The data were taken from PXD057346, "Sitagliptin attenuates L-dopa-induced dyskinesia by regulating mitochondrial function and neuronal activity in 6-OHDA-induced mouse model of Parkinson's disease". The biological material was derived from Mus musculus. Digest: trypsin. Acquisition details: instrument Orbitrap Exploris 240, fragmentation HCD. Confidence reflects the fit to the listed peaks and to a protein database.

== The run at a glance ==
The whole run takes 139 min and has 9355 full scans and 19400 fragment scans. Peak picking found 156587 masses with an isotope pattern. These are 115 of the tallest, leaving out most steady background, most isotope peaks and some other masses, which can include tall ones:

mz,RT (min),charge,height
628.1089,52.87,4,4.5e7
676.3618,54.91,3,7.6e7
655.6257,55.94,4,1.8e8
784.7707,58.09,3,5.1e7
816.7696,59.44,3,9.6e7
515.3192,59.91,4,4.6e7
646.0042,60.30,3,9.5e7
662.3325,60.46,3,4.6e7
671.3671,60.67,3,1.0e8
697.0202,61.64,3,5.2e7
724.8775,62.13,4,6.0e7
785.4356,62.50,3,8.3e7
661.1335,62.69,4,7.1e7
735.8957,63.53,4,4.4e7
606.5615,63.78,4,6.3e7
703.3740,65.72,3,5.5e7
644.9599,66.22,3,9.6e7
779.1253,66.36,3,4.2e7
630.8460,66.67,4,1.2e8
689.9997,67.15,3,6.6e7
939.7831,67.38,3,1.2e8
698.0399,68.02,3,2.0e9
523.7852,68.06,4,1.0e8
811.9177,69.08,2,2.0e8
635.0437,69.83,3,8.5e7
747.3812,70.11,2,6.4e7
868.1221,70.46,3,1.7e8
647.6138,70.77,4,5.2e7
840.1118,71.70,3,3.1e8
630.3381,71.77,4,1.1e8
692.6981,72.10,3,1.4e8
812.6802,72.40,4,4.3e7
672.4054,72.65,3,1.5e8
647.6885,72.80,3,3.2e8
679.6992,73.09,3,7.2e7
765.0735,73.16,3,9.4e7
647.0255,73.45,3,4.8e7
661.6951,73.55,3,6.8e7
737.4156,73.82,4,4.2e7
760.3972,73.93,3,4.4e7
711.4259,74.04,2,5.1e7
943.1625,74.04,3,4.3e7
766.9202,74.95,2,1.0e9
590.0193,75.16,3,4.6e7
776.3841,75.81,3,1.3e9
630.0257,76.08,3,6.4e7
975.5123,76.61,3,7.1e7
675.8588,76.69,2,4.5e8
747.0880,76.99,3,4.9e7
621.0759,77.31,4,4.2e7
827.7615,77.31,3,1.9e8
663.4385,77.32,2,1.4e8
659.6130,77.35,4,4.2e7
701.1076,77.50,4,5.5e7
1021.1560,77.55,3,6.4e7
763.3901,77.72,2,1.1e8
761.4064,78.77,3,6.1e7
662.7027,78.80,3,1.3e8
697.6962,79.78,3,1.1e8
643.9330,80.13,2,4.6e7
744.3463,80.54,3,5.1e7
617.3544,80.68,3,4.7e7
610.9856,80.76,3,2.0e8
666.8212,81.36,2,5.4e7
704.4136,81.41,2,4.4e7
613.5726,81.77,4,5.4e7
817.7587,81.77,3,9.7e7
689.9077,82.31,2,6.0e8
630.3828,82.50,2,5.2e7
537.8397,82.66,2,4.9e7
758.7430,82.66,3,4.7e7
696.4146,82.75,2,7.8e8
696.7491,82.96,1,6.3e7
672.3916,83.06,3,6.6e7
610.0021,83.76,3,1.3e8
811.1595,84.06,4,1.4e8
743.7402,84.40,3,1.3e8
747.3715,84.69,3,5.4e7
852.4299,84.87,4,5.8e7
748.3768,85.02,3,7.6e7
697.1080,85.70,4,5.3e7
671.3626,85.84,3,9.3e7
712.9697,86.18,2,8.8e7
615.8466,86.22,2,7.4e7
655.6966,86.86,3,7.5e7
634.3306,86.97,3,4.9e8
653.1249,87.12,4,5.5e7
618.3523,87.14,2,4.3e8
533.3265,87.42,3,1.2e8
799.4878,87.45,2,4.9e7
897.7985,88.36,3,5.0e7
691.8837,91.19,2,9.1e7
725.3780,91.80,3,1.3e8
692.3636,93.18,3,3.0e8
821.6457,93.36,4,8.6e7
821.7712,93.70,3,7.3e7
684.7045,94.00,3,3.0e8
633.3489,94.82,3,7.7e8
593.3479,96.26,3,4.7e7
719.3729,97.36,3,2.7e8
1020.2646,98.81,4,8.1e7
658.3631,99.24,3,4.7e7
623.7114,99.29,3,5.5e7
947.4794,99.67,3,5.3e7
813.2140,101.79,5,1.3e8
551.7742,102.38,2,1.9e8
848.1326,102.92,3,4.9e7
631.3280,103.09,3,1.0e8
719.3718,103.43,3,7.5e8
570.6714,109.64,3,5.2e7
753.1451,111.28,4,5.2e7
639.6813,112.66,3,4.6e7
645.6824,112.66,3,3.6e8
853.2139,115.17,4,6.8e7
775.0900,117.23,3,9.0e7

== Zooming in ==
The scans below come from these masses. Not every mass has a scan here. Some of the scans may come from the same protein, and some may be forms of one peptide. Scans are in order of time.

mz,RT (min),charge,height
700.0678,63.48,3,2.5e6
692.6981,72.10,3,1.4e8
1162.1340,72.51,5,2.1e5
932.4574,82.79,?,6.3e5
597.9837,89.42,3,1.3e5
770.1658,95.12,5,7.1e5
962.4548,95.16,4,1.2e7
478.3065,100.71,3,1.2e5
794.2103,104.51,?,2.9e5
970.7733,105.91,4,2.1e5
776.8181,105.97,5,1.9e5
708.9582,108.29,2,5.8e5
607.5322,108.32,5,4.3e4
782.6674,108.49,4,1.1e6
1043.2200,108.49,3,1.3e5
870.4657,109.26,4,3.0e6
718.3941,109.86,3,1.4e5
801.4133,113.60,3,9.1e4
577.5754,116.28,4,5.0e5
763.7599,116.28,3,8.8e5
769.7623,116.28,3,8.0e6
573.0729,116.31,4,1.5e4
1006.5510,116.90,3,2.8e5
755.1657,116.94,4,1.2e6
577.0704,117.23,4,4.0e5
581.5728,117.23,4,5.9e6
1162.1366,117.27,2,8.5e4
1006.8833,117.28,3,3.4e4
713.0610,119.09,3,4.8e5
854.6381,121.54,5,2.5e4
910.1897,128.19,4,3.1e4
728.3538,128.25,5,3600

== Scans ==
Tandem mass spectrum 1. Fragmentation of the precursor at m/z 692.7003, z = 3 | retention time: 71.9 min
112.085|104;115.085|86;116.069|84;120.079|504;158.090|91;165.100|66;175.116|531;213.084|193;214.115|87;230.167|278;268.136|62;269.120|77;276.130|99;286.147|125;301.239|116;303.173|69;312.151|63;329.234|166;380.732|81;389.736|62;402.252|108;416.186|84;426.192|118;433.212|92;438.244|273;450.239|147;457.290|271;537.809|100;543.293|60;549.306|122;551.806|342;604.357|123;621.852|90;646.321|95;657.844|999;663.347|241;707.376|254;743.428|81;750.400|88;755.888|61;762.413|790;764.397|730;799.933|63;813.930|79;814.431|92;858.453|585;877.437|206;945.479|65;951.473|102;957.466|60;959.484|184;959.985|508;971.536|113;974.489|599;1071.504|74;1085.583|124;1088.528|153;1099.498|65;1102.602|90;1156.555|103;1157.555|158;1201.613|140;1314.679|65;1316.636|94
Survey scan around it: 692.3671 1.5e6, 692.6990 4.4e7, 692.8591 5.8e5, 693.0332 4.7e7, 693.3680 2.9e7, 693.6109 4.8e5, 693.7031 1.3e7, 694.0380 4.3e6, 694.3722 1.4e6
Peaks accounted for:
175.116 y1 +R
303.173 y2 +Q
450.239 y3 +F
549.306 y4 +V
663.347 y5 +N
762.413 y6 +V
877.437 y7 +D
974.489 y8 +P
1088.528 y9 +N
1201.613 y10 +L
1316.636 y11 +D
329.234 b1 +[TMT6plex]-V
457.290 b2 +Q
604.357 b3 +F
380.732 b4++ +R
438.244 b5++ +D
1102.602 b7 +LN
551.806 b7++
1314.679 b9 +PD
657.844 b9++
707.376 b10++ +V
764.397 b11++ +N
813.930 b12++ +V
158.090 y1-NH3
286.147 y2-NH3
433.212 y3-NH3
646.321 y5-NH3
957.466 y8-NH3
1071.504 y9-NH3
743.428 b4-NH3
858.453 b5-NH3
971.536 b6-NH3
1085.583 b7-NH3
543.293 b7-NH3++
755.888 b11-NH3++
301.239 a1
213.084 internal PD
214.115 internal VN
276.130 internal QF
312.151 internal PDV
426.192 internal NPDV
112.085 imm. R-NH3
120.079 imm. F
230.167 cleaved tag
814.431 b12++ isotope
Peptide: [TMT6plex]-VQFRDLNPDVNVFQR
Confidence: firm
Competing matches: none
Source protein: V-type proton ATPase 116 kDa subunit a 1 (Atp6v0a1, Q9Z1G4)

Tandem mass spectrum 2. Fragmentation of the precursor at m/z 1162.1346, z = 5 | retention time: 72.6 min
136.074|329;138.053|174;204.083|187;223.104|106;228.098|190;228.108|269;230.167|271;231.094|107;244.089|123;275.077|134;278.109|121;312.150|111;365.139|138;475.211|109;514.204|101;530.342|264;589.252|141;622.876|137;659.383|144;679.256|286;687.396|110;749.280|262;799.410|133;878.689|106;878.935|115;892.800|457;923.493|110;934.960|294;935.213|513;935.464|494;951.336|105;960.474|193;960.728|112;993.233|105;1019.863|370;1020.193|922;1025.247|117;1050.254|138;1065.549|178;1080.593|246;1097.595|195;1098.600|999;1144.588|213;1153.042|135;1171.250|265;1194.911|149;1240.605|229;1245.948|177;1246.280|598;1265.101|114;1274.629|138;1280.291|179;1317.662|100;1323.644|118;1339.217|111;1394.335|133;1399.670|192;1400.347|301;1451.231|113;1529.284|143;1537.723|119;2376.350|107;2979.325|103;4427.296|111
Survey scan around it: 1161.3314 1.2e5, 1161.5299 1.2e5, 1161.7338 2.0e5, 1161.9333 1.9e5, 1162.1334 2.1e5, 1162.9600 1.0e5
Peaks accounted for: nothing assigned
Peptide: not identified

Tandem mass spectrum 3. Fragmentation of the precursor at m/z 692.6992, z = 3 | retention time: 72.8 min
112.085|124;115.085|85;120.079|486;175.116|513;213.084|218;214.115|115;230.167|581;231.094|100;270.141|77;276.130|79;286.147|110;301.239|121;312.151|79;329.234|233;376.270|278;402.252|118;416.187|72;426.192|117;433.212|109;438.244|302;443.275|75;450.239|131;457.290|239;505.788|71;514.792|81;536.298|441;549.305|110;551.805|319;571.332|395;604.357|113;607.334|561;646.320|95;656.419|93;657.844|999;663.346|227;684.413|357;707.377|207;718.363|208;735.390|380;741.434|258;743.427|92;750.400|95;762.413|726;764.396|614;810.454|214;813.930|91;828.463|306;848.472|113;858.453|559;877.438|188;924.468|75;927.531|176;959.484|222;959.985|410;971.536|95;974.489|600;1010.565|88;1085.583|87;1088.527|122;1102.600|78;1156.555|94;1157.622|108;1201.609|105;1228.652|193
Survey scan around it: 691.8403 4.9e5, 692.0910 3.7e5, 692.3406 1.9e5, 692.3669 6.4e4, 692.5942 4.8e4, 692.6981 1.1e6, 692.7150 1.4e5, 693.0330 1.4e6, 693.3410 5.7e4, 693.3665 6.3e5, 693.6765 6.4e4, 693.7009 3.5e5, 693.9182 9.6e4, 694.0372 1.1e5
The same precursor as scan 1. Shared peaks include that scan's y3, y4, y5, y6, y7, y8, y9 and y10.
Peaks accounted for:
175.116 y1 +R
450.239 y3 +FQ
549.305 y4 +V
663.346 y5 +N
762.413 y6 +V
877.438 y7 +D
974.489 y8 +P
1088.527 y9 +N
1201.609 y10 +L
329.234 b1 +[TMT6plex]-V
457.290 b2 +Q
604.357 b3 +F
438.244 b5++ +RD
1102.600 b7 +LN
551.805 b7++
657.844 b9++ +PD
707.377 b10++ +V
764.396 b11++ +N
813.930 b12++ +V
286.147 y2-NH3
433.212 y3-NH3
646.320 y5-NH3
743.427 b4-NH3
858.453 b5-NH3
971.536 b6-NH3
1085.583 b7-NH3
301.239 a1
213.084 internal PD
214.115 internal VN
276.130 internal QF
312.151 internal PDV
426.192 internal NPDV
112.085 imm. R-NH3
120.079 imm. F
230.167 cleaved tag
Peptide: [TMT6plex]-VQFRDLNPDVNVFQR
Confidence: firm
Competing matches: none
Source protein: V-type proton ATPase 116 kDa subunit a 1 (Atp6v0a1, Q9Z1G4)

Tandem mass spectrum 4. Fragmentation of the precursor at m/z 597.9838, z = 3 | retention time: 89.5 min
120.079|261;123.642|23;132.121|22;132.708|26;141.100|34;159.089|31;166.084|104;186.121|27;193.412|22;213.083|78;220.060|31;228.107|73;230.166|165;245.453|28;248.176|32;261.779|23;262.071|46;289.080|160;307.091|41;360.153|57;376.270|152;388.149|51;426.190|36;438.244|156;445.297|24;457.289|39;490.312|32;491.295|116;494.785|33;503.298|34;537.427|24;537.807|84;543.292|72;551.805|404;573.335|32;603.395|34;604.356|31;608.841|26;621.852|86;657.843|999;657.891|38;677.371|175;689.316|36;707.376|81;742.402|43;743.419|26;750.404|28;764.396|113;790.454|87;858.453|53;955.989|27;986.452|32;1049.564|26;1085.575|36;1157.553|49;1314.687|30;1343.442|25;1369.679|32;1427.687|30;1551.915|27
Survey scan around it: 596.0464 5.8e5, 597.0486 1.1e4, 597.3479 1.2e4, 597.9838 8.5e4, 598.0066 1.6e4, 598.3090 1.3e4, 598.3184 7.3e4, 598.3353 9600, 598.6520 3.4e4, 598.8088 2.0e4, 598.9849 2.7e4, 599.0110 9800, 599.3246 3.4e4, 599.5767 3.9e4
Compared with scan 3, this peptide measures about 284.15 Da lighter. Recurring here: that scan's b2, b3, b5++, b7++, b9++, b10++ and b11++.
Peaks accounted for:
166.084 y1 +F
457.289 b2 +[TMT6plex]-VQ
604.356 b3 +F
438.244 b5++ +RD
494.785 b6++ +L
551.805 b7++ +N
1314.687 b9 +PD
657.843 b9++
707.376 b10++ +V
764.396 b11++ +N
858.453 b5-NH3
1085.575 b7-NH3
543.292 b7-NH3++
213.083 internal PD
426.190 internal NPDV
120.079 imm. F
230.166 cleaved tag
Peptide: [TMT6plex]-VQFRDLNPDVNVF
Confidence: firm
Competing matches: none
Source protein: V-type proton ATPase 116 kDa subunit a 1 (Atp6v0a1, Q9Z1G4)

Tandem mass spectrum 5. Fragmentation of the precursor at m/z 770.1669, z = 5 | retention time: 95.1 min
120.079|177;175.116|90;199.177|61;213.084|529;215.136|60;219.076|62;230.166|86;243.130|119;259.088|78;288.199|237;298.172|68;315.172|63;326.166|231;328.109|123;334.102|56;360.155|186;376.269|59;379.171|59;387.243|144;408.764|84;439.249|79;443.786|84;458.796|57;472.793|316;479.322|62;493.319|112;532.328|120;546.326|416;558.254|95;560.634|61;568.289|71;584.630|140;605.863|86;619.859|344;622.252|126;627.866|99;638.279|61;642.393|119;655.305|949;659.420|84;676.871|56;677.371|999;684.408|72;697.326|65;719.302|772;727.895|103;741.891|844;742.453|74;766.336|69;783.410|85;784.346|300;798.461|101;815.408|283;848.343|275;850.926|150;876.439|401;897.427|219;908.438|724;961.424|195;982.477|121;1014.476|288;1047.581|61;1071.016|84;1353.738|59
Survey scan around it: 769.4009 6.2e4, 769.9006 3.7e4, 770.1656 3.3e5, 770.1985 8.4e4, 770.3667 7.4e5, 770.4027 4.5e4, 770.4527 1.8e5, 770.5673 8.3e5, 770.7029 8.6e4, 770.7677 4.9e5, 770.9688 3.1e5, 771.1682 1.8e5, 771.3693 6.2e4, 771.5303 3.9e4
Peaks accounted for:
175.116 y1 +R
379.171 y3 +M[Oxidation]G
622.252 y5 +NE
719.302 y6 +P
360.155 y6++
848.343 y7 +E
961.424 y8 +L
408.764 b3++ +[TMT6plex]-K[TMT6plex]TQ
472.793 b4++ +Q
546.326 b5++ +F
619.859 b6++ +F
1353.738 b7 +D
677.371 b7++
741.891 b8++ +E
815.408 b9++ +M[Oxidation]
850.926 b10++ +A
908.438 b11++ +D
1014.476 b13++ +PD
1071.016 b14++ +L
315.172 y3-CH4SO
558.254 y5-CH4SO
655.305 y6-CH4SO
784.346 y7-CH4SO
897.427 y8-CH4SO
213.084 internal DP
215.136 internal LE-CO
219.076 internal M[Oxidation]A
243.130 internal LE
259.088 internal EE
326.166 internal PDL
328.109 internal DPD
334.102 internal M[Oxidation]AD
439.249 internal PDLL
568.289 internal PDLLE
697.326 internal PDLLEE
120.079 imm. F
230.166 cleaved tag
Peptide: [TMT6plex]-K[TMT6plex]TQQFFDEM[Oxidation]ADPDLLEESSSLLEPNEM[Oxidation]GR
Confidence: firm
Competing matches: none
Source protein: a variant or close relative of V-type proton ATPase 116 kDa subunit a 1 (Atp6v0a1, Q9Z1G4)

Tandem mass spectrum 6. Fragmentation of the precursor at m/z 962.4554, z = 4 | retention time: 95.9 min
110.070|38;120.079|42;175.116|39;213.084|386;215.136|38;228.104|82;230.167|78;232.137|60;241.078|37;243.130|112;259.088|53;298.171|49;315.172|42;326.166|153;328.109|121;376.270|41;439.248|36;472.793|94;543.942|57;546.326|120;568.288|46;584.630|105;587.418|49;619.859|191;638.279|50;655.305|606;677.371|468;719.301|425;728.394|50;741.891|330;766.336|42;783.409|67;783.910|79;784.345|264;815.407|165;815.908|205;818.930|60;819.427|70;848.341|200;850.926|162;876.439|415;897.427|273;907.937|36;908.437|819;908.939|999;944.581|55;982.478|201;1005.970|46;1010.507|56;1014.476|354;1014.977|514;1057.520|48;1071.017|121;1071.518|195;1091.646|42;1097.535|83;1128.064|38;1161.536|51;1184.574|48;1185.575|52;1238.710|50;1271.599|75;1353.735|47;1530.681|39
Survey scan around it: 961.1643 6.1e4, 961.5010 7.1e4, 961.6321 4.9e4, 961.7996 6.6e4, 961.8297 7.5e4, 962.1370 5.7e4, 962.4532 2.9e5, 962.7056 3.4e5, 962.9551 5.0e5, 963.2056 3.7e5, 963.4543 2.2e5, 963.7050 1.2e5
Same neutral mass as scan 5, at another charge. The peaks in common include that scan's b9++, b10++, b11++, b13++, b14++, y1, y6 and y7.
Peaks accounted for:
175.116 y1 +R
232.137 y2 +G
719.301 y6
848.341 y7 +E
1161.536 y10 +SLL
587.418 b1 +[TMT6plex]-K[TMT6plex]
944.581 b4 +TQQ
472.793 b4++
1091.646 b5 +F
546.326 b5++
1238.710 b6 +F
619.859 b6++
1353.735 b7 +D
677.371 b7++
741.891 b8++ +E
815.407 b9++ +M[Oxidation]
850.926 b10++ +A
908.437 b11++ +D
1014.476 b13++ +PD
1071.017 b14++ +L
315.172 y3-CH4SO
655.305 y6-CH4SO
784.345 y7-CH4SO
897.427 y8-CH4SO
1010.507 y9-CH4SO
1097.535 y10-CH4SO
1184.574 y11-CH4SO
1271.599 y12-CH4SO
1005.970 b13-NH3++
326.166 internal PDL
328.109 internal DPD
439.248 internal PDLL
568.288 internal PDLLE
120.079 imm. F
230.167 cleaved tag
815.908 b9++ isotope
908.939 b11++ isotope
1014.977 b13++ isotope
1071.518 b14++ isotope
1185.575 y11-CH4SO isotope
Peptide: [TMT6plex]-K[TMT6plex]TQQFFDEM[Oxidation]ADPDLLEESSSLLEPNEM[Oxidation]GR
Confidence: firm
Competing matches: none
Source protein: a variant or close relative of V-type proton ATPase 116 kDa subunit a 1 (Atp6v0a1, Q9Z1G4)

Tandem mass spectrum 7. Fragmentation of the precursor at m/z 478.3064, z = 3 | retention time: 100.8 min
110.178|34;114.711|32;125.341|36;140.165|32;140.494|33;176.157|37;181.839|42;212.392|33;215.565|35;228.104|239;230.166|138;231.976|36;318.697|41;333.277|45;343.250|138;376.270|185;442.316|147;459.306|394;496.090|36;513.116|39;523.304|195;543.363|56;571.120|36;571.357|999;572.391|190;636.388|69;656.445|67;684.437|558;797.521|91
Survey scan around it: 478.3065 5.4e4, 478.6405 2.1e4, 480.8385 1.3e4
Peaks accounted for:
376.270 y1 +K[TMT6plex]
523.304 y2 +M[Oxidation]
636.388 y3 +L
318.697 y3++
343.250 b1 +[TMT6plex]-I
442.316 b2 +V
571.357 b3 +E
684.437 b4 +I
797.521 b5 +L
459.306 y2-CH4SO
572.391 y3-CH4SO
543.363 a3
656.445 a4
230.166 cleaved tag
Peptide: [TMT6plex]-IVEILLM[Oxidation]K[TMT6plex]
Confidence: firm
Competing matches: none
Source protein: RNA binding motif protein, X-linked-like-1 (Rbmxl1, Q91VM5)

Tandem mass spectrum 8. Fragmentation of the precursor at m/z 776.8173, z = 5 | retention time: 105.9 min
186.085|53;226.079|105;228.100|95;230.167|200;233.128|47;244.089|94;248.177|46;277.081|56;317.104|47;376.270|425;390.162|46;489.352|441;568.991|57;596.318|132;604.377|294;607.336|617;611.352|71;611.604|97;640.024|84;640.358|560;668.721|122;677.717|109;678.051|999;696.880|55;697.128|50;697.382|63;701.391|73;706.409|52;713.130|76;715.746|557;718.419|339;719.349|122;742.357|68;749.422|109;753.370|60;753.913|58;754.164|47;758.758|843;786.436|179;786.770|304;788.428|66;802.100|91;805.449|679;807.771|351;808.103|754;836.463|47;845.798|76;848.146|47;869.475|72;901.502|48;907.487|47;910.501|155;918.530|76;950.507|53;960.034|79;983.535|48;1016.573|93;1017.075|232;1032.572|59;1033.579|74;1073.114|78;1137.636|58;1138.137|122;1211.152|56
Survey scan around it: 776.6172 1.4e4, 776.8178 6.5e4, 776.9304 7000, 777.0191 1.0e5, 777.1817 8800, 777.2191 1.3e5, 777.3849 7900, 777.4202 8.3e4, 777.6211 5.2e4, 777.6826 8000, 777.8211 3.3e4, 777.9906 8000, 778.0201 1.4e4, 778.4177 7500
Peaks accounted for:
376.270 y1 +K[TMT6plex]
489.352 y2 +L
604.377 y3 +D
718.419 y4 +N
805.449 y5 +S
918.530 y6 +L
1032.572 y7 +N
719.349 b5
596.318 b7++ +K[TMT6plex]D
568.991 b10+++ +K[TMT6plex]GV
910.501 b11++ +D
607.336 b11+++
960.034 b12++ +V
640.358 b12+++
1016.573 b13++ +I
678.051 b13+++
1073.114 b14++ +I
715.746 b14+++
1137.636 b15++ +E
758.758 b15+++
1211.152 b16++ +M[Oxidation]
807.771 b16+++
701.391 y4-NH3
788.428 y5-NH3
901.502 y6-NH3
186.085 internal AN
226.079 internal NE-H2O
244.089 internal NE
277.081 internal EM[Oxidation]
317.104 internal SND
390.162 internal IEM[Oxidation]
230.167 cleaved tag
808.103 b16+++ isotope
1033.579 y7 isotope
1138.137 b15++ isotope
Peptide: [TMT6plex]-MSVGDK[TMT6plex]DK[TMT6plex]GVDVIIEM[Oxidation]LANENLSNDLK[TMT6plex]
Confidence: firm
Competing matches: none
Source protein: Quinone oxidoreductase (Cryz, P47199)

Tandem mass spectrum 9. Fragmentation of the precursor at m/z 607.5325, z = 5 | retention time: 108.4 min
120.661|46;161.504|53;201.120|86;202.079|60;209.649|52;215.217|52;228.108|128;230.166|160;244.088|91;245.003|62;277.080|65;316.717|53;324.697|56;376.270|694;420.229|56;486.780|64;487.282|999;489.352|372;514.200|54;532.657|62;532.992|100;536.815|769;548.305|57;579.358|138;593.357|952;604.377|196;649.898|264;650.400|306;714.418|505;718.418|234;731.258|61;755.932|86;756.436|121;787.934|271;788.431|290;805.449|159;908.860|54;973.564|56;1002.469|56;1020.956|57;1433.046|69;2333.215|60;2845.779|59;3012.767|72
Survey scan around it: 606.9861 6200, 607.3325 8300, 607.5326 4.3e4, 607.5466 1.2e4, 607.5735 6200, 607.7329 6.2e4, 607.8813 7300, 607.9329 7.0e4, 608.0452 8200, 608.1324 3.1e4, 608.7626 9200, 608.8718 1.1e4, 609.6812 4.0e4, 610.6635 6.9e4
Against scan 8, this peptide measures about 846.42 Da lighter. Shared peaks include scan 8's y1, y2, y3, y4 and y5. Shifted by that mass, divided by the ion's charge: that scan's b11++ to 487.282 (b5++ here), b12++ to 536.815 (b6++ here), b13++ to 593.357 (b7++ here), b14++ to 649.898 (b8++ here), b15++ to 714.418 (b9++ here).
Peaks accounted for:
376.270 y1 +K[TMT6plex]
489.352 y2 +L
604.377 y3 +D
718.418 y4 +N
805.449 y5 +S
973.564 b5
487.282 b5++
536.815 b6++ +V
593.357 b7++ +I
649.898 b8++ +I
714.418 b9++ +E
787.934 b10++ +M[Oxidation]
201.120 internal LS
202.079 internal SN
244.088 internal NE
277.080 internal EM[Oxidation]
230.166 cleaved tag
650.400 b8++ isotope
788.431 b10++ isotope
Peptide: [TMT6plex]-DK[TMT6plex]GVDVIIEM[Oxidation]LANENLSNDLK[TMT6plex]
Confidence: firm
Competing matches: none
Source protein: Quinone oxidoreductase (Cryz, P47199)

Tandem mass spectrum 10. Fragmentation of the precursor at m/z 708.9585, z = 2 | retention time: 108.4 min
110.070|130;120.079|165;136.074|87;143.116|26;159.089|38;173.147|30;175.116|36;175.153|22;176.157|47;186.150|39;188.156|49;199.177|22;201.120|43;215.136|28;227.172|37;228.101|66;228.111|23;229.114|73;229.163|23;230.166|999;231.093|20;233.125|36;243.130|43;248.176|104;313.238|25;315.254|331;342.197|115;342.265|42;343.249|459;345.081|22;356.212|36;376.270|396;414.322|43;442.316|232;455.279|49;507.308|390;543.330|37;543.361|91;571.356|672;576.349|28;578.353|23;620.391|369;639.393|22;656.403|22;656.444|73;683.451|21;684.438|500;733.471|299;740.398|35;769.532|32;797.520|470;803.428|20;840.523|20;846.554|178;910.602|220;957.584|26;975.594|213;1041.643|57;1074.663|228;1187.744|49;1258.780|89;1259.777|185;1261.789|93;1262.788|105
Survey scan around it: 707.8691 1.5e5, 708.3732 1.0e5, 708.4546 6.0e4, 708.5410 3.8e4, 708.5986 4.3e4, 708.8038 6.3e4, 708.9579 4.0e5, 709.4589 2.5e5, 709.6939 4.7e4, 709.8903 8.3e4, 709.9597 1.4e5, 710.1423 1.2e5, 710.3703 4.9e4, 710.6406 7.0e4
Relative to scan 7, the neutral mass is about 15.99 Da lighter. The peaks in common include scan 7's b1, b2, b3, b4, b5 and y1. Shifted by that mass: that scan's y2 to 507.308, y3 to 620.391.
Peaks accounted for:
376.270 y1 +K[TMT6plex]
507.308 y2 +M
620.391 y3 +L
733.471 y4 +L
846.554 y5 +I
975.594 y6 +E
1074.663 y7 +V
343.249 b1 +[TMT6plex]-I
442.316 b2 +V
571.356 b3 +E
684.438 b4 +I
797.520 b5 +L
910.602 b6 +L
1041.643 b7 +M
957.584 y6-H2O
315.254 a1
414.322 a2
543.361 a3
656.444 a4
769.532 a5
199.177 internal IL-CO
201.120 internal VE-CO
215.136 internal EI-CO
227.172 internal IL
229.114 internal VE
243.130 internal EI
342.197 internal VEI
356.212 internal EIL
455.279 internal VEIL
230.166 cleaved tag
Peptide: [TMT6plex]-IVEILLMK[TMT6plex]
Confidence: firm
Competing matches: none
Source protein: RNA binding motif protein, X-linked-like-1 (Rbmxl1, Q91VM5)

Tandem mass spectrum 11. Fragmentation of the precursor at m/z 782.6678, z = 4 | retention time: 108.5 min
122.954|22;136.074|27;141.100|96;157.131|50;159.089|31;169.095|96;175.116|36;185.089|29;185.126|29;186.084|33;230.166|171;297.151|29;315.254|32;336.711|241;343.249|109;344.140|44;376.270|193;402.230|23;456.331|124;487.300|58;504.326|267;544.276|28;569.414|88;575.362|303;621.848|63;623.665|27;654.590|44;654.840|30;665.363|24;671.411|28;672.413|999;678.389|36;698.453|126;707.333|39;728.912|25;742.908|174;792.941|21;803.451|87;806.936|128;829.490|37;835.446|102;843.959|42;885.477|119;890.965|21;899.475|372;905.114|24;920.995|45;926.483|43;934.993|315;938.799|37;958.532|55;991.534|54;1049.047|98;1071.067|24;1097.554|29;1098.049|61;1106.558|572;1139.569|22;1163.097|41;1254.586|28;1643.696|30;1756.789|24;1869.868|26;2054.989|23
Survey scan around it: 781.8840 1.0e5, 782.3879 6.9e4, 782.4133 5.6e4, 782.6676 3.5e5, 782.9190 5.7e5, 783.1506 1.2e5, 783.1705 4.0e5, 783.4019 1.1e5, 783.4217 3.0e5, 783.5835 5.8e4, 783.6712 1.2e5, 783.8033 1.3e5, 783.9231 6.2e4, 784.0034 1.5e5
Peaks accounted for:
376.270 y1 +K[TMT6plex]
504.326 y2 +Q
575.362 y3 +A
672.413 y4 +P
336.711 y4++
803.451 y5 +M
402.230 y5++
343.249 b1 +[TMT6plex]-L
456.331 b2 +L
569.414 b3 +I
698.453 b4 +E
829.490 b5 +M
958.532 b6 +E
621.848 b8++ +QR
678.389 b9++ +L
742.908 b10++ +E
806.936 b11++ +Q
835.446 b12++ +G
899.475 b13++ +Q
934.993 b14++ +A
991.534 b15++ +I
1049.047 b16++ +D
1106.558 b17++ +D
1163.097 b18++ +L
487.300 y2-NH3
890.965 b13-NH3++
926.483 b14-NH3++
1097.554 b17-H2O++
1098.049 b17-NH3++
315.254 a1
141.100 internal PA-CO
157.131 internal AI-CO
169.095 internal PA
185.126 internal AI
186.084 internal QG
297.151 internal PAQ
344.140 internal IDD
230.166 cleaved tag
Peptide: [TMT6plex]-LLIEMEQRLEQGQAIDDLMPAQK[TMT6plex]
Confidence: firm
Competing matches: none
Source protein: Creatine kinase B-type (Ckb, Q04447)

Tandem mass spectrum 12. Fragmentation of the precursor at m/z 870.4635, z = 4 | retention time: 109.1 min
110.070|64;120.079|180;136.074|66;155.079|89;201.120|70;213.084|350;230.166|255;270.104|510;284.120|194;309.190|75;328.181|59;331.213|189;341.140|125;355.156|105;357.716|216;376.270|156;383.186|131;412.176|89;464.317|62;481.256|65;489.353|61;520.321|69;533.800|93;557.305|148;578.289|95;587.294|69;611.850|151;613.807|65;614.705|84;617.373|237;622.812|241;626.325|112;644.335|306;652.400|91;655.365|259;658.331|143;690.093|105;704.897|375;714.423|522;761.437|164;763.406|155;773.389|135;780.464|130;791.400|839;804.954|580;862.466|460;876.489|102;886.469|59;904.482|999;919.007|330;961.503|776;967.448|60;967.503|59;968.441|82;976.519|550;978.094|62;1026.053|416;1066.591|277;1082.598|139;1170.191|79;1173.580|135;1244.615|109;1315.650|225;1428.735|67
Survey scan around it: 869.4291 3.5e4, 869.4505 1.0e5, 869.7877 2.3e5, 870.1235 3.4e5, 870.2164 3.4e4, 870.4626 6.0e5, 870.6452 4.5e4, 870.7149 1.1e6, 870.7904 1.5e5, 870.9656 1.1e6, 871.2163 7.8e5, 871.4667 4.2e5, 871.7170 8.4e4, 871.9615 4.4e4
Peaks accounted for:
376.270 y1 +K[TMT6plex]
520.321 y3 +GS
617.373 y4 +P
309.190 y4++
714.423 y5 +P
357.716 y5++
1066.591 y9
533.800 y9++
611.850 y10++ +R
655.365 y11++ +S
704.897 y12++ +V
761.437 y13++ +L
804.954 y14++ +S
862.466 y15++ +D
919.007 y16++ +L
976.519 y17++ +D
1026.053 y18++ +V
1082.598 y19++ +L
331.213 b1 +[TMT6plex]-T
557.305 b3 +PE
644.335 b4 +S
791.400 b5 +F
904.482 b6 +L
961.503 b7 +G
1173.580 b9 +PN[Deamidated]
1244.615 b10 +A
1315.650 b11 +A
1428.735 b12 +L
626.325 b4-H2O
773.389 b5-H2O
886.469 b6-H2O
763.406 a5
876.489 a6
155.079 internal GP
201.120 internal SL
213.084 internal PN[Deamidated]
270.104 internal GPN[Deamidated]
284.120 internal PN[Deamidated]A
328.181 internal LVD
341.140 internal GPN[Deamidated]A
355.156 internal PN[Deamidated]AA
383.186 internal LGPN[Deamidated]
120.079 imm. F
230.166 cleaved tag
Peptide: [TMT6plex]-TPESFLGPN[Deamidated]AALVDLDSLVSRPGPTPPGSK[TMT6plex]
Confidence: firm
Competing matches: none
Source protein: Epsin-1 (Epn1, Q80VP1)

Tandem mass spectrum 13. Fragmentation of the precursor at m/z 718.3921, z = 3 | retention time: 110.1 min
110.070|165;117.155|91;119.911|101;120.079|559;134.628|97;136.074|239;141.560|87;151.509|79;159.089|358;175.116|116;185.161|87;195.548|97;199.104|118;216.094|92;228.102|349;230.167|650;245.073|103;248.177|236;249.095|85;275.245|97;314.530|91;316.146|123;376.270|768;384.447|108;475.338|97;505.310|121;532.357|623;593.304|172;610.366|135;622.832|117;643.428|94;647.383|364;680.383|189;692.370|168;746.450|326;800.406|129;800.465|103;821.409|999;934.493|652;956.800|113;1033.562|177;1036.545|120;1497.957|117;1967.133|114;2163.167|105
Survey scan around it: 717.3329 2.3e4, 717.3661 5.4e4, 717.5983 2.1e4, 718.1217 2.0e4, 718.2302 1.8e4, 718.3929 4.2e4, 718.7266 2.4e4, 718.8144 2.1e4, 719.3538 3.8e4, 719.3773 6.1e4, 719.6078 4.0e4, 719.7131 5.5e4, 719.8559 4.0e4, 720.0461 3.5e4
Peaks accounted for:
376.270 y1 +K[TMT6plex]
475.338 y2 +V
532.357 y3 +G
647.383 y4 +D
746.450 y5 +V
593.304 b3 +[TMT6plex]-FSE
692.370 b4 +V
821.409 b5 +E
934.493 b6 +L
1033.562 b7 +V
316.146 internal SEV
120.079 imm. F
230.167 cleaved tag
Peptide: [TMT6plex]-FSEVELVQM[Oxidation]VVDGVK[TMT6plex]
Confidence: firm
Competing matches: none
Source protein: Creatine kinase B-type (Ckb, Q04447)

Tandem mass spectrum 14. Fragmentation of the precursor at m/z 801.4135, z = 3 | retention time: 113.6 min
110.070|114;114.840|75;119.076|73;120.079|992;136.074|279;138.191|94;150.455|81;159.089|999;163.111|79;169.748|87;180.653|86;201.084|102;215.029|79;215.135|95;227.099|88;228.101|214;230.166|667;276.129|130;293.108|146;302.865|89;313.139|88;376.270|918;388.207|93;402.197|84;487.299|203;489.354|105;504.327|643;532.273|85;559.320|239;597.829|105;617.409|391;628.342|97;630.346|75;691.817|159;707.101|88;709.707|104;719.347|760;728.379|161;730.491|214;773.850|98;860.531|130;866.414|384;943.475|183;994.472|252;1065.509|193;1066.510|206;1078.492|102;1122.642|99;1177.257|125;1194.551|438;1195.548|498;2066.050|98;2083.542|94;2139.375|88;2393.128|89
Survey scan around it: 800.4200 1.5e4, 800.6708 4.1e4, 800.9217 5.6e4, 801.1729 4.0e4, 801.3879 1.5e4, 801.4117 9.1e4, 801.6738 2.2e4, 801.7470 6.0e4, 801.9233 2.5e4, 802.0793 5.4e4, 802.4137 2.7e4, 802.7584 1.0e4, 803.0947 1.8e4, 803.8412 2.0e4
Peaks accounted for:
376.270 y1 +K[TMT6plex]
504.327 y2 +Q
617.409 y3 +I
730.491 y4 +L
559.320 b3 +[TMT6plex]-TLD
719.347 b4 +C[Carbamidomethyl]
866.414 b5 +F
994.472 b6 +Q
1065.509 b7 +A
1194.551 b8 +E
487.299 y2-NH3
201.084 internal AE
276.129 internal FQ
293.108 internal YE
120.079 imm. F
136.074 imm. Y
159.089 imm. W
230.166 cleaved tag
1066.510 b7 isotope
1195.548 b8 isotope
Peptide: [TMT6plex]-TLDC[Carbamidomethyl]FQAEWYELIQK[TMT6plex]
Confidence: firm
Competing matches: none
Source protein: Sperm-associated antigen 16 protein (Spag16, Q8K450)

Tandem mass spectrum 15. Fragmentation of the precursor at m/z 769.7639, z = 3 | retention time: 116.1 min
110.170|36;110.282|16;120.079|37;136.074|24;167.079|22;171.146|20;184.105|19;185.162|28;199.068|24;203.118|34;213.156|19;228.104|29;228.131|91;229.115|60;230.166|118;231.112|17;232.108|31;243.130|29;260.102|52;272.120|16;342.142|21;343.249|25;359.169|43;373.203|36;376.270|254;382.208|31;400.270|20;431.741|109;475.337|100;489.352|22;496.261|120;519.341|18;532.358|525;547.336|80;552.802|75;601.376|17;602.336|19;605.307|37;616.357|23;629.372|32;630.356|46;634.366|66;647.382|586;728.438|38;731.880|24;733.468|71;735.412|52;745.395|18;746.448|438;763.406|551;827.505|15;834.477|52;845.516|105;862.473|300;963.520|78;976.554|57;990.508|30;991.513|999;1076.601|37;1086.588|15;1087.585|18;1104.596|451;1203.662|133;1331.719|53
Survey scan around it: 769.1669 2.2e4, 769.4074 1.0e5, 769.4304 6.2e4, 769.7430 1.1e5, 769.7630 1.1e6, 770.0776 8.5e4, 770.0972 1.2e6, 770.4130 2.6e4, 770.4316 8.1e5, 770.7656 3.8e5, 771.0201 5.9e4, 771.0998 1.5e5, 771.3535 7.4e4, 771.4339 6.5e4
Against scan 13, the neutral mass is about 154.12 Da heavier. Recurring here: scan 13's y1, y2, y3, y4 and y5.
Peaks accounted for:
376.270 y1 +K[TMT6plex]
475.337 y2 +V
532.358 y3 +G
647.382 y4 +D
746.448 y5 +V
845.516 y6 +V
976.554 y7 +M
343.249 b1 +[TMT6plex]-L
400.270 b2 +G
547.336 b3 +F
634.366 b4 +S
763.406 b5 +E
862.473 b6 +V
991.513 b7 +E
1104.596 b8 +L
1203.662 b9 +V
1331.719 b10 +Q
629.372 y4-H2O
630.356 y4-NH3
728.438 y5-H2O
827.505 y6-H2O
1087.585 y8-NH3
616.357 b4-H2O
745.395 b5-H2O
1086.588 b8-H2O
519.341 a3
735.412 a5
834.477 a6
963.520 a7
1076.601 a8
185.162 internal LV-CO
203.118 internal MV-CO
213.156 internal LV
228.131 internal VQ
229.115 internal EV
231.112 internal MV
232.108 internal QM-CO
243.130 internal EL
260.102 internal QM
272.120 internal VDG
359.169 internal VQM
120.079 imm. F
230.166 cleaved tag
Peptide: [TMT6plex]-LGFSEVELVQMVVDGVK[TMT6plex]
Confidence: firm
Competing matches: none
Source protein: Creatine kinase B-type (Ckb, Q04447)

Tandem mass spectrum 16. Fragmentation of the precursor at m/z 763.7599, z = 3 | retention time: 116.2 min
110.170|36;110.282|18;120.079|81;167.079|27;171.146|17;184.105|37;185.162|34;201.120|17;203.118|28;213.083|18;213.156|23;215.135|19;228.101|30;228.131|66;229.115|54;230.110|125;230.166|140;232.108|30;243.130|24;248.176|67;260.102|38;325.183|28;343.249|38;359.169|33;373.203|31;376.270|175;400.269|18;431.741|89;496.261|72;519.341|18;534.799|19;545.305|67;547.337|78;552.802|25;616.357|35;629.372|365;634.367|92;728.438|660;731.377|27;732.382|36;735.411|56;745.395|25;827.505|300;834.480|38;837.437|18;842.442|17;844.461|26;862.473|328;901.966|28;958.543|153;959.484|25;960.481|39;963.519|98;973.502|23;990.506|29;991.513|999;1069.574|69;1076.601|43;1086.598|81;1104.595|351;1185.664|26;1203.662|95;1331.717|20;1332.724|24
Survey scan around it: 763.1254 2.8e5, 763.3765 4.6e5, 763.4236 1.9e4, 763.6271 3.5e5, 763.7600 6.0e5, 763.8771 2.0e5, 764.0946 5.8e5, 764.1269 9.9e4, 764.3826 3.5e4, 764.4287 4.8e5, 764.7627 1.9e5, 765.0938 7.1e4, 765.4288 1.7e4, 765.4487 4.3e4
Compared with scan 15, this peptide measures about 18.01 Da lighter. Shared peaks include scan 15's b3, b4, b6, b7, b8, b9, b10 and y1. Moved by the same mass: scan 15's y4 to 629.372, y5 to 728.438, y6 to 827.505, y7 to 958.543.
Peaks accounted for:
376.270 y1 +K[TMT6plex]
629.372 y4 +D[Dehydrated]GV
728.438 y5 +V
827.505 y6 +V
958.543 y7 +M
1086.598 y8 +Q
1185.664 y9 +V
343.249 b1 +[TMT6plex]-L
400.269 b2 +G
547.337 b3 +F
634.367 b4 +S
862.473 b6 +EV
991.513 b7 +E
1104.595 b8 +L
1203.662 b9 +V
1331.717 b10 +Q
1069.574 y8-NH3
534.799 y8-H2O++
616.357 b4-H2O
745.395 b5-H2O
844.461 b6-H2O
973.502 b7-H2O
519.341 a3
834.480 a6
963.519 a7
1076.601 a8
185.162 internal LV-CO
201.120 internal EV-CO
213.156 internal LV
215.135 internal EL-CO
228.131 internal VQ
229.115 internal EV
232.108 internal QM-CO
243.130 internal EL
260.102 internal QM
359.169 internal VQM
120.079 imm. F
230.166 cleaved tag
1332.724 b10 isotope
Peptide: [TMT6plex]-LGFSEVELVQMVVD[Dehydrated]GVK[TMT6plex]
Confidence: good
Competing matches: none
Source protein: Creatine kinase B-type (Ckb, Q04447)

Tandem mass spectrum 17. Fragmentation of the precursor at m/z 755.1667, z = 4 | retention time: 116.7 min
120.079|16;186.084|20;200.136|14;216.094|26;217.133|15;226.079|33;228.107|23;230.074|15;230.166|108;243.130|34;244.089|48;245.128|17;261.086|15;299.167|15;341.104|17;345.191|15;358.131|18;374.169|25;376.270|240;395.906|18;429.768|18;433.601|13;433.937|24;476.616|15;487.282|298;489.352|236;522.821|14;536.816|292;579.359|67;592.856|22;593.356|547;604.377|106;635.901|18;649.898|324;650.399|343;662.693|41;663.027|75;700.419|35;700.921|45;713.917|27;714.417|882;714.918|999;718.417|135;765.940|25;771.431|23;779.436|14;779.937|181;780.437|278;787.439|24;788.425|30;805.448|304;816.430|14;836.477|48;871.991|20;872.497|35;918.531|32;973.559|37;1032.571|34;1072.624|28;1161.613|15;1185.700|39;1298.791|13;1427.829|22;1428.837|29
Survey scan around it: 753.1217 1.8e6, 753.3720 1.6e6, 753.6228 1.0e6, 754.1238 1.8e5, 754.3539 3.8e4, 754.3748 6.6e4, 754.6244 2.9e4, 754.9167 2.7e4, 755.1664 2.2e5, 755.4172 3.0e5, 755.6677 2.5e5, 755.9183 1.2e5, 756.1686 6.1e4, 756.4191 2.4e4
Against scan 9, the neutral mass is about 15.99 Da lighter. Recurring here: that scan's b7++, b8++, b9++, y1, y2, y3, y4 and y5. Shifted by that mass, divided by the ion's charge: scan 9's b10++ to 779.937.
Peaks accounted for:
376.270 y1 +K[TMT6plex]
489.352 y2 +L
604.377 y3 +D
718.417 y4 +N
805.448 y5 +S
918.531 y6 +L
1032.571 y7 +N
1161.613 y8 +E
345.191 b1 +[TMT6plex]-D
429.768 b4++ +K[TMT6plex]GV
973.559 b5 +D
487.282 b5++
1072.624 b6 +V
536.816 b6++
1185.700 b7 +I
593.356 b7++
1298.791 b8 +I
649.898 b8++
1427.829 b9 +E
714.417 b9++
779.937 b10++ +M
836.477 b11++ +L
871.991 b12++ +A
787.439 y5-H2O
788.425 y5-NH3
771.431 b10-NH3++
186.084 internal AN
216.094 internal NE-CO
217.133 internal ML-CO
226.079 internal NE-H2O
230.074 internal ND
243.130 internal IE
244.089 internal NE
245.128 internal ML
261.086 internal EM
299.167 internal LAN
358.131 internal NEN
374.169 internal IEM
230.166 cleaved tag
650.399 b8++ isotope
714.918 b9++ isotope
780.437 b10++ isotope
872.497 b12++ isotope
1428.837 b9 isotope
Peptide: [TMT6plex]-DK[TMT6plex]GVDVIIEMLANENLSNDLK[TMT6plex]
Confidence: firm
Competing matches: none
Source protein: Quinone oxidoreductase (Cryz, P47199)

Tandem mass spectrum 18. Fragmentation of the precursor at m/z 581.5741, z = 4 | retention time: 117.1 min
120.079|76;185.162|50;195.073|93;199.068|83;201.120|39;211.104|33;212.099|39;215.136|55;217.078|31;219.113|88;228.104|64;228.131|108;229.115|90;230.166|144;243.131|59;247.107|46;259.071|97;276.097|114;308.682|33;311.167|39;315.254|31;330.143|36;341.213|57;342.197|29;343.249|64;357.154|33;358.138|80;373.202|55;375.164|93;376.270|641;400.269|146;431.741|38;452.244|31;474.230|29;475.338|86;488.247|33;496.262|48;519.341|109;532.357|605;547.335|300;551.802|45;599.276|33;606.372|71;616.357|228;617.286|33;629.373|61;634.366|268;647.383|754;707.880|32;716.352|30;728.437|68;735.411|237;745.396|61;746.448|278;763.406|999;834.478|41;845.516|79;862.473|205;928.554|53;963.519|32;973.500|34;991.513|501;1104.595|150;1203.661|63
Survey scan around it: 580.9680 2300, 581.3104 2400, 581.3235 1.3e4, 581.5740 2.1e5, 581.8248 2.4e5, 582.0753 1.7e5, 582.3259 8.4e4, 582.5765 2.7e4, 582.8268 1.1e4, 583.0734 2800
Compared with scan 15, this peptide measures about 16.00 Da heavier. Shared peaks include scan 15's b8, b9, y1, y2, y3, y4, y5 and y6.
Peaks accounted for:
376.270 y1 +K[TMT6plex]
475.338 y2 +V
532.357 y3 +G
647.383 y4 +D
746.448 y5 +V
845.516 y6 +V
343.249 b1 +[TMT6plex]-L
400.269 b2 +G
547.335 b3 +F
634.366 b4 +S
763.406 b5 +E
862.473 b6 +V
991.513 b7 +E
1104.595 b8 +L
1203.661 b9 +V
629.373 y4-H2O
728.437 y5-H2O
928.554 y7-CH4SO
551.802 y8-H2O++
616.357 b4-H2O
745.396 b5-H2O
973.500 b7-H2O
315.254 a1
519.341 a3
606.372 a4
735.411 a5
834.478 a6
963.519 a7
199.068 internal SE-H2O
201.120 internal EV-CO
211.104 internal EV-H2O
215.136 internal EL-CO
217.078 internal SE
219.113 internal M[Oxidation]V-CO
228.131 internal VQ
229.115 internal EV
243.131 internal EL
247.107 internal M[Oxidation]V
276.097 internal QM[Oxidation]
341.213 internal LVQ
342.197 internal VEL
375.164 internal VQM[Oxidation]
474.230 internal VQM[Oxidation]V
488.247 internal LVQM[Oxidation]
120.079 imm. F
230.166 cleaved tag
Peptide: [TMT6plex]-LGFSEVELVQM[Oxidation]VVDGVK[TMT6plex]
Confidence: firm
Competing matches: none
Source protein: Creatine kinase B-type (Ckb, Q04447)

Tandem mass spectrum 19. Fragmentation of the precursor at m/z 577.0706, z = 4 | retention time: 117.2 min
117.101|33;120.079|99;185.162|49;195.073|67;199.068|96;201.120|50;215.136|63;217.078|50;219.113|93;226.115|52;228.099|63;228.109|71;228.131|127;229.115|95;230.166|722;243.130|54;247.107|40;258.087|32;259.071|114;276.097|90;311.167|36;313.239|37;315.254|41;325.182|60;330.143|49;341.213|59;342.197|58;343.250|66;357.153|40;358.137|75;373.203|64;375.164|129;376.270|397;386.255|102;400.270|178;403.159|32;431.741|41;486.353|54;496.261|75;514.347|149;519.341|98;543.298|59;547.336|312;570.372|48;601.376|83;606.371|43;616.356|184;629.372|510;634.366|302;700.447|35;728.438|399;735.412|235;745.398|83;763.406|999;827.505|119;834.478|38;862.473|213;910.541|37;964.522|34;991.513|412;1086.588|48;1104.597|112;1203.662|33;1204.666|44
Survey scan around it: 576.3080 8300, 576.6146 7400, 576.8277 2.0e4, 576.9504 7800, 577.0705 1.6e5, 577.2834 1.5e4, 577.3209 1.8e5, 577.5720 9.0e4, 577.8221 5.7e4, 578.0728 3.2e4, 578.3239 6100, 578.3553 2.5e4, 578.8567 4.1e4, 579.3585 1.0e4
Peaks accounted for: nothing assigned
Peptide: no reliable match

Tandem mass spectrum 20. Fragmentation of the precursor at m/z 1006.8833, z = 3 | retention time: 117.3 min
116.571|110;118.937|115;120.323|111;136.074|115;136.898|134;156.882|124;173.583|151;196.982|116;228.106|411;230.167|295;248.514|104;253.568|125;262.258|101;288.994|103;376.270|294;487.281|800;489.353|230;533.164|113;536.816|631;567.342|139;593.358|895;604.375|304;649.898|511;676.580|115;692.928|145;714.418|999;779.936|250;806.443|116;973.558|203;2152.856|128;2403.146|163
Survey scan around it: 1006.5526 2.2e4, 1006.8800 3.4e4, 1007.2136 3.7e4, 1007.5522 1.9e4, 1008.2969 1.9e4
Relative to scan 17, this peptide measures about 0.99 Da heavier. The peaks in common include scan 17's b6++, b7++, b8++, b9++, b10++, y1, y2 and y3.
Peaks accounted for:
376.270 y1 +K[TMT6plex]
489.353 y2 +L
604.375 y3 +D
973.558 b5
487.281 b5++
536.816 b6++ +V
593.358 b7++ +I
649.898 b8++ +I
714.418 b9++ +E
779.936 b10++ +M
230.167 cleaved tag
Peptide: [TMT6plex]-DK[TMT6plex]GVDVIIEMLANENLSN[Deamidated]DLK[TMT6plex]
Confidence: tentative
Competing matches: [TMT6plex]-DK[TMT6plex]GVDVIIEMLANENLSNDLK[TMT6plex] as its M+1 isotope (speculative)
The 1 Da shift has two readings: isotope or deamidation.
Source protein: Quinone oxidoreductase (Cryz, P47199)

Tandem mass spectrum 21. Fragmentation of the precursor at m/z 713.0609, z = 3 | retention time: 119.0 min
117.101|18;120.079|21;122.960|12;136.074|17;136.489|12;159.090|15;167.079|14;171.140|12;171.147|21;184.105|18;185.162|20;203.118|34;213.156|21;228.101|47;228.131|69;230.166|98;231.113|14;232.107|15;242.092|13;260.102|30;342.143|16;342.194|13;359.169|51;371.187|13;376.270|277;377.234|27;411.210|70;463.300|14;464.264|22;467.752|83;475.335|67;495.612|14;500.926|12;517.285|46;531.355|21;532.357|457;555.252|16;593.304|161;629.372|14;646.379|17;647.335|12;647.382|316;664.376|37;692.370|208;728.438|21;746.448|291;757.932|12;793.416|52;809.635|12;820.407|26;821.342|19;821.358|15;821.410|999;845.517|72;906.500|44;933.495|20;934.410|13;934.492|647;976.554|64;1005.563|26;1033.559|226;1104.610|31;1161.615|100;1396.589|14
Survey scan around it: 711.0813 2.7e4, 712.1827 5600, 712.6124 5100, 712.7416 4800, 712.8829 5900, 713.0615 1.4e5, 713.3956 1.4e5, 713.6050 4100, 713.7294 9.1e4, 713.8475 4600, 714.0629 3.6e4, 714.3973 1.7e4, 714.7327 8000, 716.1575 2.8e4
Relative to scan 13, this peptide measures about 15.99 Da lighter. The peaks in common include that scan's b5, b6, b7, y1, y2, y3, y4 and y5.
Peaks accounted for:
376.270 y1 +K[TMT6plex]
475.335 y2 +V
532.357 y3 +G
647.382 y4 +D
746.448 y5 +V
845.517 y6 +V
976.554 y7 +M
1104.610 y8 +Q
377.234 b1 +[TMT6plex]-F
464.264 b2 +S
593.304 b3 +E
692.370 b4 +V
821.410 b5 +E
934.492 b6 +L
1033.559 b7 +V
1161.615 b8 +Q
629.372 y4-H2O
728.438 y5-H2O
664.376 a4
793.416 a5
906.500 a6
1005.563 a7
185.162 internal LV-CO
203.118 internal MV-CO
213.156 internal LV
228.131 internal VQ
231.113 internal MV
232.107 internal QM-CO
260.102 internal QM
342.194 internal VEL
359.169 internal VQM
371.187 internal VVDG
120.079 imm. F
230.166 cleaved tag
Peptide: [TMT6plex]-FSEVELVQMVVDGVK[TMT6plex]
Confidence: firm
Competing matches: none
Source protein: Creatine kinase B-type (Ckb, Q04447)

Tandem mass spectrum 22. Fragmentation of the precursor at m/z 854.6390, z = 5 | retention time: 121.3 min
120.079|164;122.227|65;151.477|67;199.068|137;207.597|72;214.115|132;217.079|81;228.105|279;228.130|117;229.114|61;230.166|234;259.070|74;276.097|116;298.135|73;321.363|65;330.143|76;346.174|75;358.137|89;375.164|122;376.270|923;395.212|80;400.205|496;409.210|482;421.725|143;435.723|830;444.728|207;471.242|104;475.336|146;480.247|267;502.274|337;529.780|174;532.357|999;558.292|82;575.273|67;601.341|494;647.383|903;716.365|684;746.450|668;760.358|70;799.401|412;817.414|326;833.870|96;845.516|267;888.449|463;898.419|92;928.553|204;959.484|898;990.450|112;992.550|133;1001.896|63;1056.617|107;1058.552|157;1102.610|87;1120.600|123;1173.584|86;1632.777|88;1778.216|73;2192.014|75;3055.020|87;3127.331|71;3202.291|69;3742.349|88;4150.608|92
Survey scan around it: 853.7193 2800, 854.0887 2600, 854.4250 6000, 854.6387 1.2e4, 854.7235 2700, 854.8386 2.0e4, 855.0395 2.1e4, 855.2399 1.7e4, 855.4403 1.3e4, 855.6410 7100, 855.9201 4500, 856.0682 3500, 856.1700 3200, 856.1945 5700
Against scan 18, the neutral mass is about 1945.89 Da heavier. The peaks in common include that scan's y1, y2, y3, y4, y5 and y6.
Peaks accounted for:
376.270 y1 +K[TMT6plex]
475.336 y2 +V
532.357 y3 +G
647.383 y4 +D
746.450 y5 +V
845.516 y6 +V
992.550 y7 +M[Oxidation]
1120.600 y8 +Q
502.274 b4
601.341 b5 +V
716.365 b6 +D
817.414 b7 +T
888.449 b8 +A
959.484 b9 +A
1058.552 b10 +V
1173.584 b23++
928.553 y7-CH4SO
799.401 b7-H2O
199.068 internal DT-H2O
214.115 internal GGV
217.079 internal DT
228.130 internal VQ
229.114 internal EV
276.097 internal QM[Oxidation]
346.174 internal M[Oxidation]VV
375.164 internal VQM[Oxidation]
120.079 imm. F
230.166 cleaved tag
Peptide: [TMT6plex]-GTGGVDTAAVGGVFDVSNADRLGFSEVELVQM[Oxidation]VVDGVK[TMT6plex]
Confidence: good
Competing matches: none
Source protein: Creatine kinase B-type (Ckb, Q04447)

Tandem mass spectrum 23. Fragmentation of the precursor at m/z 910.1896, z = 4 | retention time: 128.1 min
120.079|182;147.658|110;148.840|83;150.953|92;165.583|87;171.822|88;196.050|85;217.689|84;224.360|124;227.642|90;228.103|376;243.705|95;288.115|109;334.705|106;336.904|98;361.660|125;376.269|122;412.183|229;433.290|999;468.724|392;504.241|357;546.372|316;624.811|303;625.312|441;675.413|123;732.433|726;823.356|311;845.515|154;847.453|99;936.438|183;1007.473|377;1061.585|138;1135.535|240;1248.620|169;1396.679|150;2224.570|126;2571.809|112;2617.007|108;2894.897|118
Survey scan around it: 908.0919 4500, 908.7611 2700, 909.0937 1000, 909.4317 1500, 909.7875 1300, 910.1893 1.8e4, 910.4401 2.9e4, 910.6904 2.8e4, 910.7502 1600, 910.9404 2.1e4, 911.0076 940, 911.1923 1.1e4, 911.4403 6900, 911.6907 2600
Peaks accounted for:
376.269 y1 +K[TMT6plex]
433.290 y2 +G
546.372 y3 +L
675.413 y4 +E
732.433 y5 +G
845.515 y6 +L
1061.585 y8 +SE
823.356 b5
936.438 b6 +L
1007.473 b7 +A
1135.535 b8 +Q
1248.620 b9 +L
288.115 internal SEA
120.079 imm. F
Peptide: [TMT6plex]-SEEM[Oxidation]TLAQLFLQSEAAYC[Carbamidomethyl]C[Carbamidomethyl]VSELGELGK[TMT6plex]
Confidence: good
Competing matches: none
Source protein: V-type proton ATPase 116 kDa subunit a 1 (Atp6v0a1, Q9Z1G4)

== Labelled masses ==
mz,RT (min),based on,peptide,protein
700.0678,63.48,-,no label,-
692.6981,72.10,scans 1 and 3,[TMT6plex]-VQFRDLNPDVNVFQR,Atp6v0a1
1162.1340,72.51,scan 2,no label,-
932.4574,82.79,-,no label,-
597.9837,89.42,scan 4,[TMT6plex]-VQFRDLNPDVNVF,Atp6v0a1
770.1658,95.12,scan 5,[TMT6plex]-K[TMT6plex]TQQFFDEM[Oxidation]ADPDLLEESSSLLEPNEM[Oxidation]GR,a variant or close relative of Atp6v0a1
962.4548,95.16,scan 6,[TMT6plex]-K[TMT6plex]TQQFFDEM[Oxidation]ADPDLLEESSSLLEPNEM[Oxidation]GR,a variant or close relative of Atp6v0a1
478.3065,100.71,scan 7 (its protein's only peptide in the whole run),[TMT6plex]-IVEILLM[Oxidation]K[TMT6plex],Rbmxl1 (rests on one peptide)
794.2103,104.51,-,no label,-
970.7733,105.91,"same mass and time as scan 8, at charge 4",[TMT6plex]-MSVGDK[TMT6plex]DK[TMT6plex]GVDVIIEM[Oxidation]LANENLSNDLK[TMT6plex],Cryz
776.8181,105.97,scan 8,[TMT6plex]-MSVGDK[TMT6plex]DK[TMT6plex]GVDVIIEM[Oxidation]LANENLSNDLK[TMT6plex],Cryz
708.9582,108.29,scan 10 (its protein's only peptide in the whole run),[TMT6plex]-IVEILLMK[TMT6plex],Rbmxl1 (rests on one peptide)
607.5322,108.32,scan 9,[TMT6plex]-DK[TMT6plex]GVDVIIEM[Oxidation]LANENLSNDLK[TMT6plex],Cryz
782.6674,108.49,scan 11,[TMT6plex]-LLIEMEQRLEQGQAIDDLMPAQK[TMT6plex],Ckb
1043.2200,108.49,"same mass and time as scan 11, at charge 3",[TMT6plex]-LLIEMEQRLEQGQAIDDLMPAQK[TMT6plex],Ckb
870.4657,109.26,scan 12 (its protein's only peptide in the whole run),[TMT6plex]-TPESFLGPN[Deamidated]AALVDLDSLVSRPGPTPPGSK[TMT6plex],Epn1 (rests on one peptide)
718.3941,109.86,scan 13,[TMT6plex]-FSEVELVQM[Oxidation]VVDGVK[TMT6plex],Ckb
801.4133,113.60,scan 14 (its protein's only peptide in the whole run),[TMT6plex]-TLDC[Carbamidomethyl]FQAEWYELIQK[TMT6plex],Spag16 (rests on one peptide)
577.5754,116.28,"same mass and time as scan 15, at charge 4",[TMT6plex]-LGFSEVELVQMVVDGVK[TMT6plex],Ckb
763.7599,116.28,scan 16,[TMT6plex]-LGFSEVELVQMVVD[Dehydrated]GVK[TMT6plex],Ckb
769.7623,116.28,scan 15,[TMT6plex]-LGFSEVELVQMVVDGVK[TMT6plex],Ckb
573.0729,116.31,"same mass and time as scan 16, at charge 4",[TMT6plex]-LGFSEVELVQMVVD[Dehydrated]GVK[TMT6plex],Ckb
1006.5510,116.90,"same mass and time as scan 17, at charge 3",[TMT6plex]-DK[TMT6plex]GVDVIIEMLANENLSNDLK[TMT6plex],Cryz
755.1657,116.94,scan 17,[TMT6plex]-DK[TMT6plex]GVDVIIEMLANENLSNDLK[TMT6plex],Cryz
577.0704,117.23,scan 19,no label,-
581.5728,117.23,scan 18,[TMT6plex]-LGFSEVELVQM[Oxidation]VVDGVK[TMT6plex],Ckb
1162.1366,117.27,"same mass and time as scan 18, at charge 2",[TMT6plex]-LGFSEVELVQM[Oxidation]VVDGVK[TMT6plex],Ckb
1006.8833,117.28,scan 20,[TMT6plex]-DK[TMT6plex]GVDVIIEMLANENLSN[Deamidated]DLK[TMT6plex] (uncertain),Cryz
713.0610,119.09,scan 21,[TMT6plex]-FSEVELVQMVVDGVK[TMT6plex],Ckb
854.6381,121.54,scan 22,[TMT6plex]-GTGGVDTAAVGGVFDVSNADRLGFSEVELVQM[Oxidation]VVDGVK[TMT6plex],Ckb
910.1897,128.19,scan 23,[TMT6plex]-SEEM[Oxidation]TLAQLFLQSEAAYC[Carbamidomethyl]C[Carbamidomethyl]VSELGELGK[TMT6plex],Atp6v0a1
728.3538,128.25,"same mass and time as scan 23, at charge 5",[TMT6plex]-SEEM[Oxidation]TLAQLFLQSEAAYC[Carbamidomethyl]C[Carbamidomethyl]VSELGELGK[TMT6plex],Atp6v0a1

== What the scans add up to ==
- Scans 1, 3, 4, 5, 6 and 23: 4 peptides of V-type proton ATPase 116 kDa subunit a 1 (Atp6v0a1, Q9Z1G4) or of its close relatives.
- Scans 8, 9, 17 and 20: 2 peptides of Quinone oxidoreductase (Cryz, P47199). These scans cover residues 211-237 of its 331 residues.
- Scans 11, 13, 15, 16, 18, 21 and 22: 4 peptides of Creatine kinase B-type (Ckb, Q04447). These scans cover residues 321-381 of its 381 residues.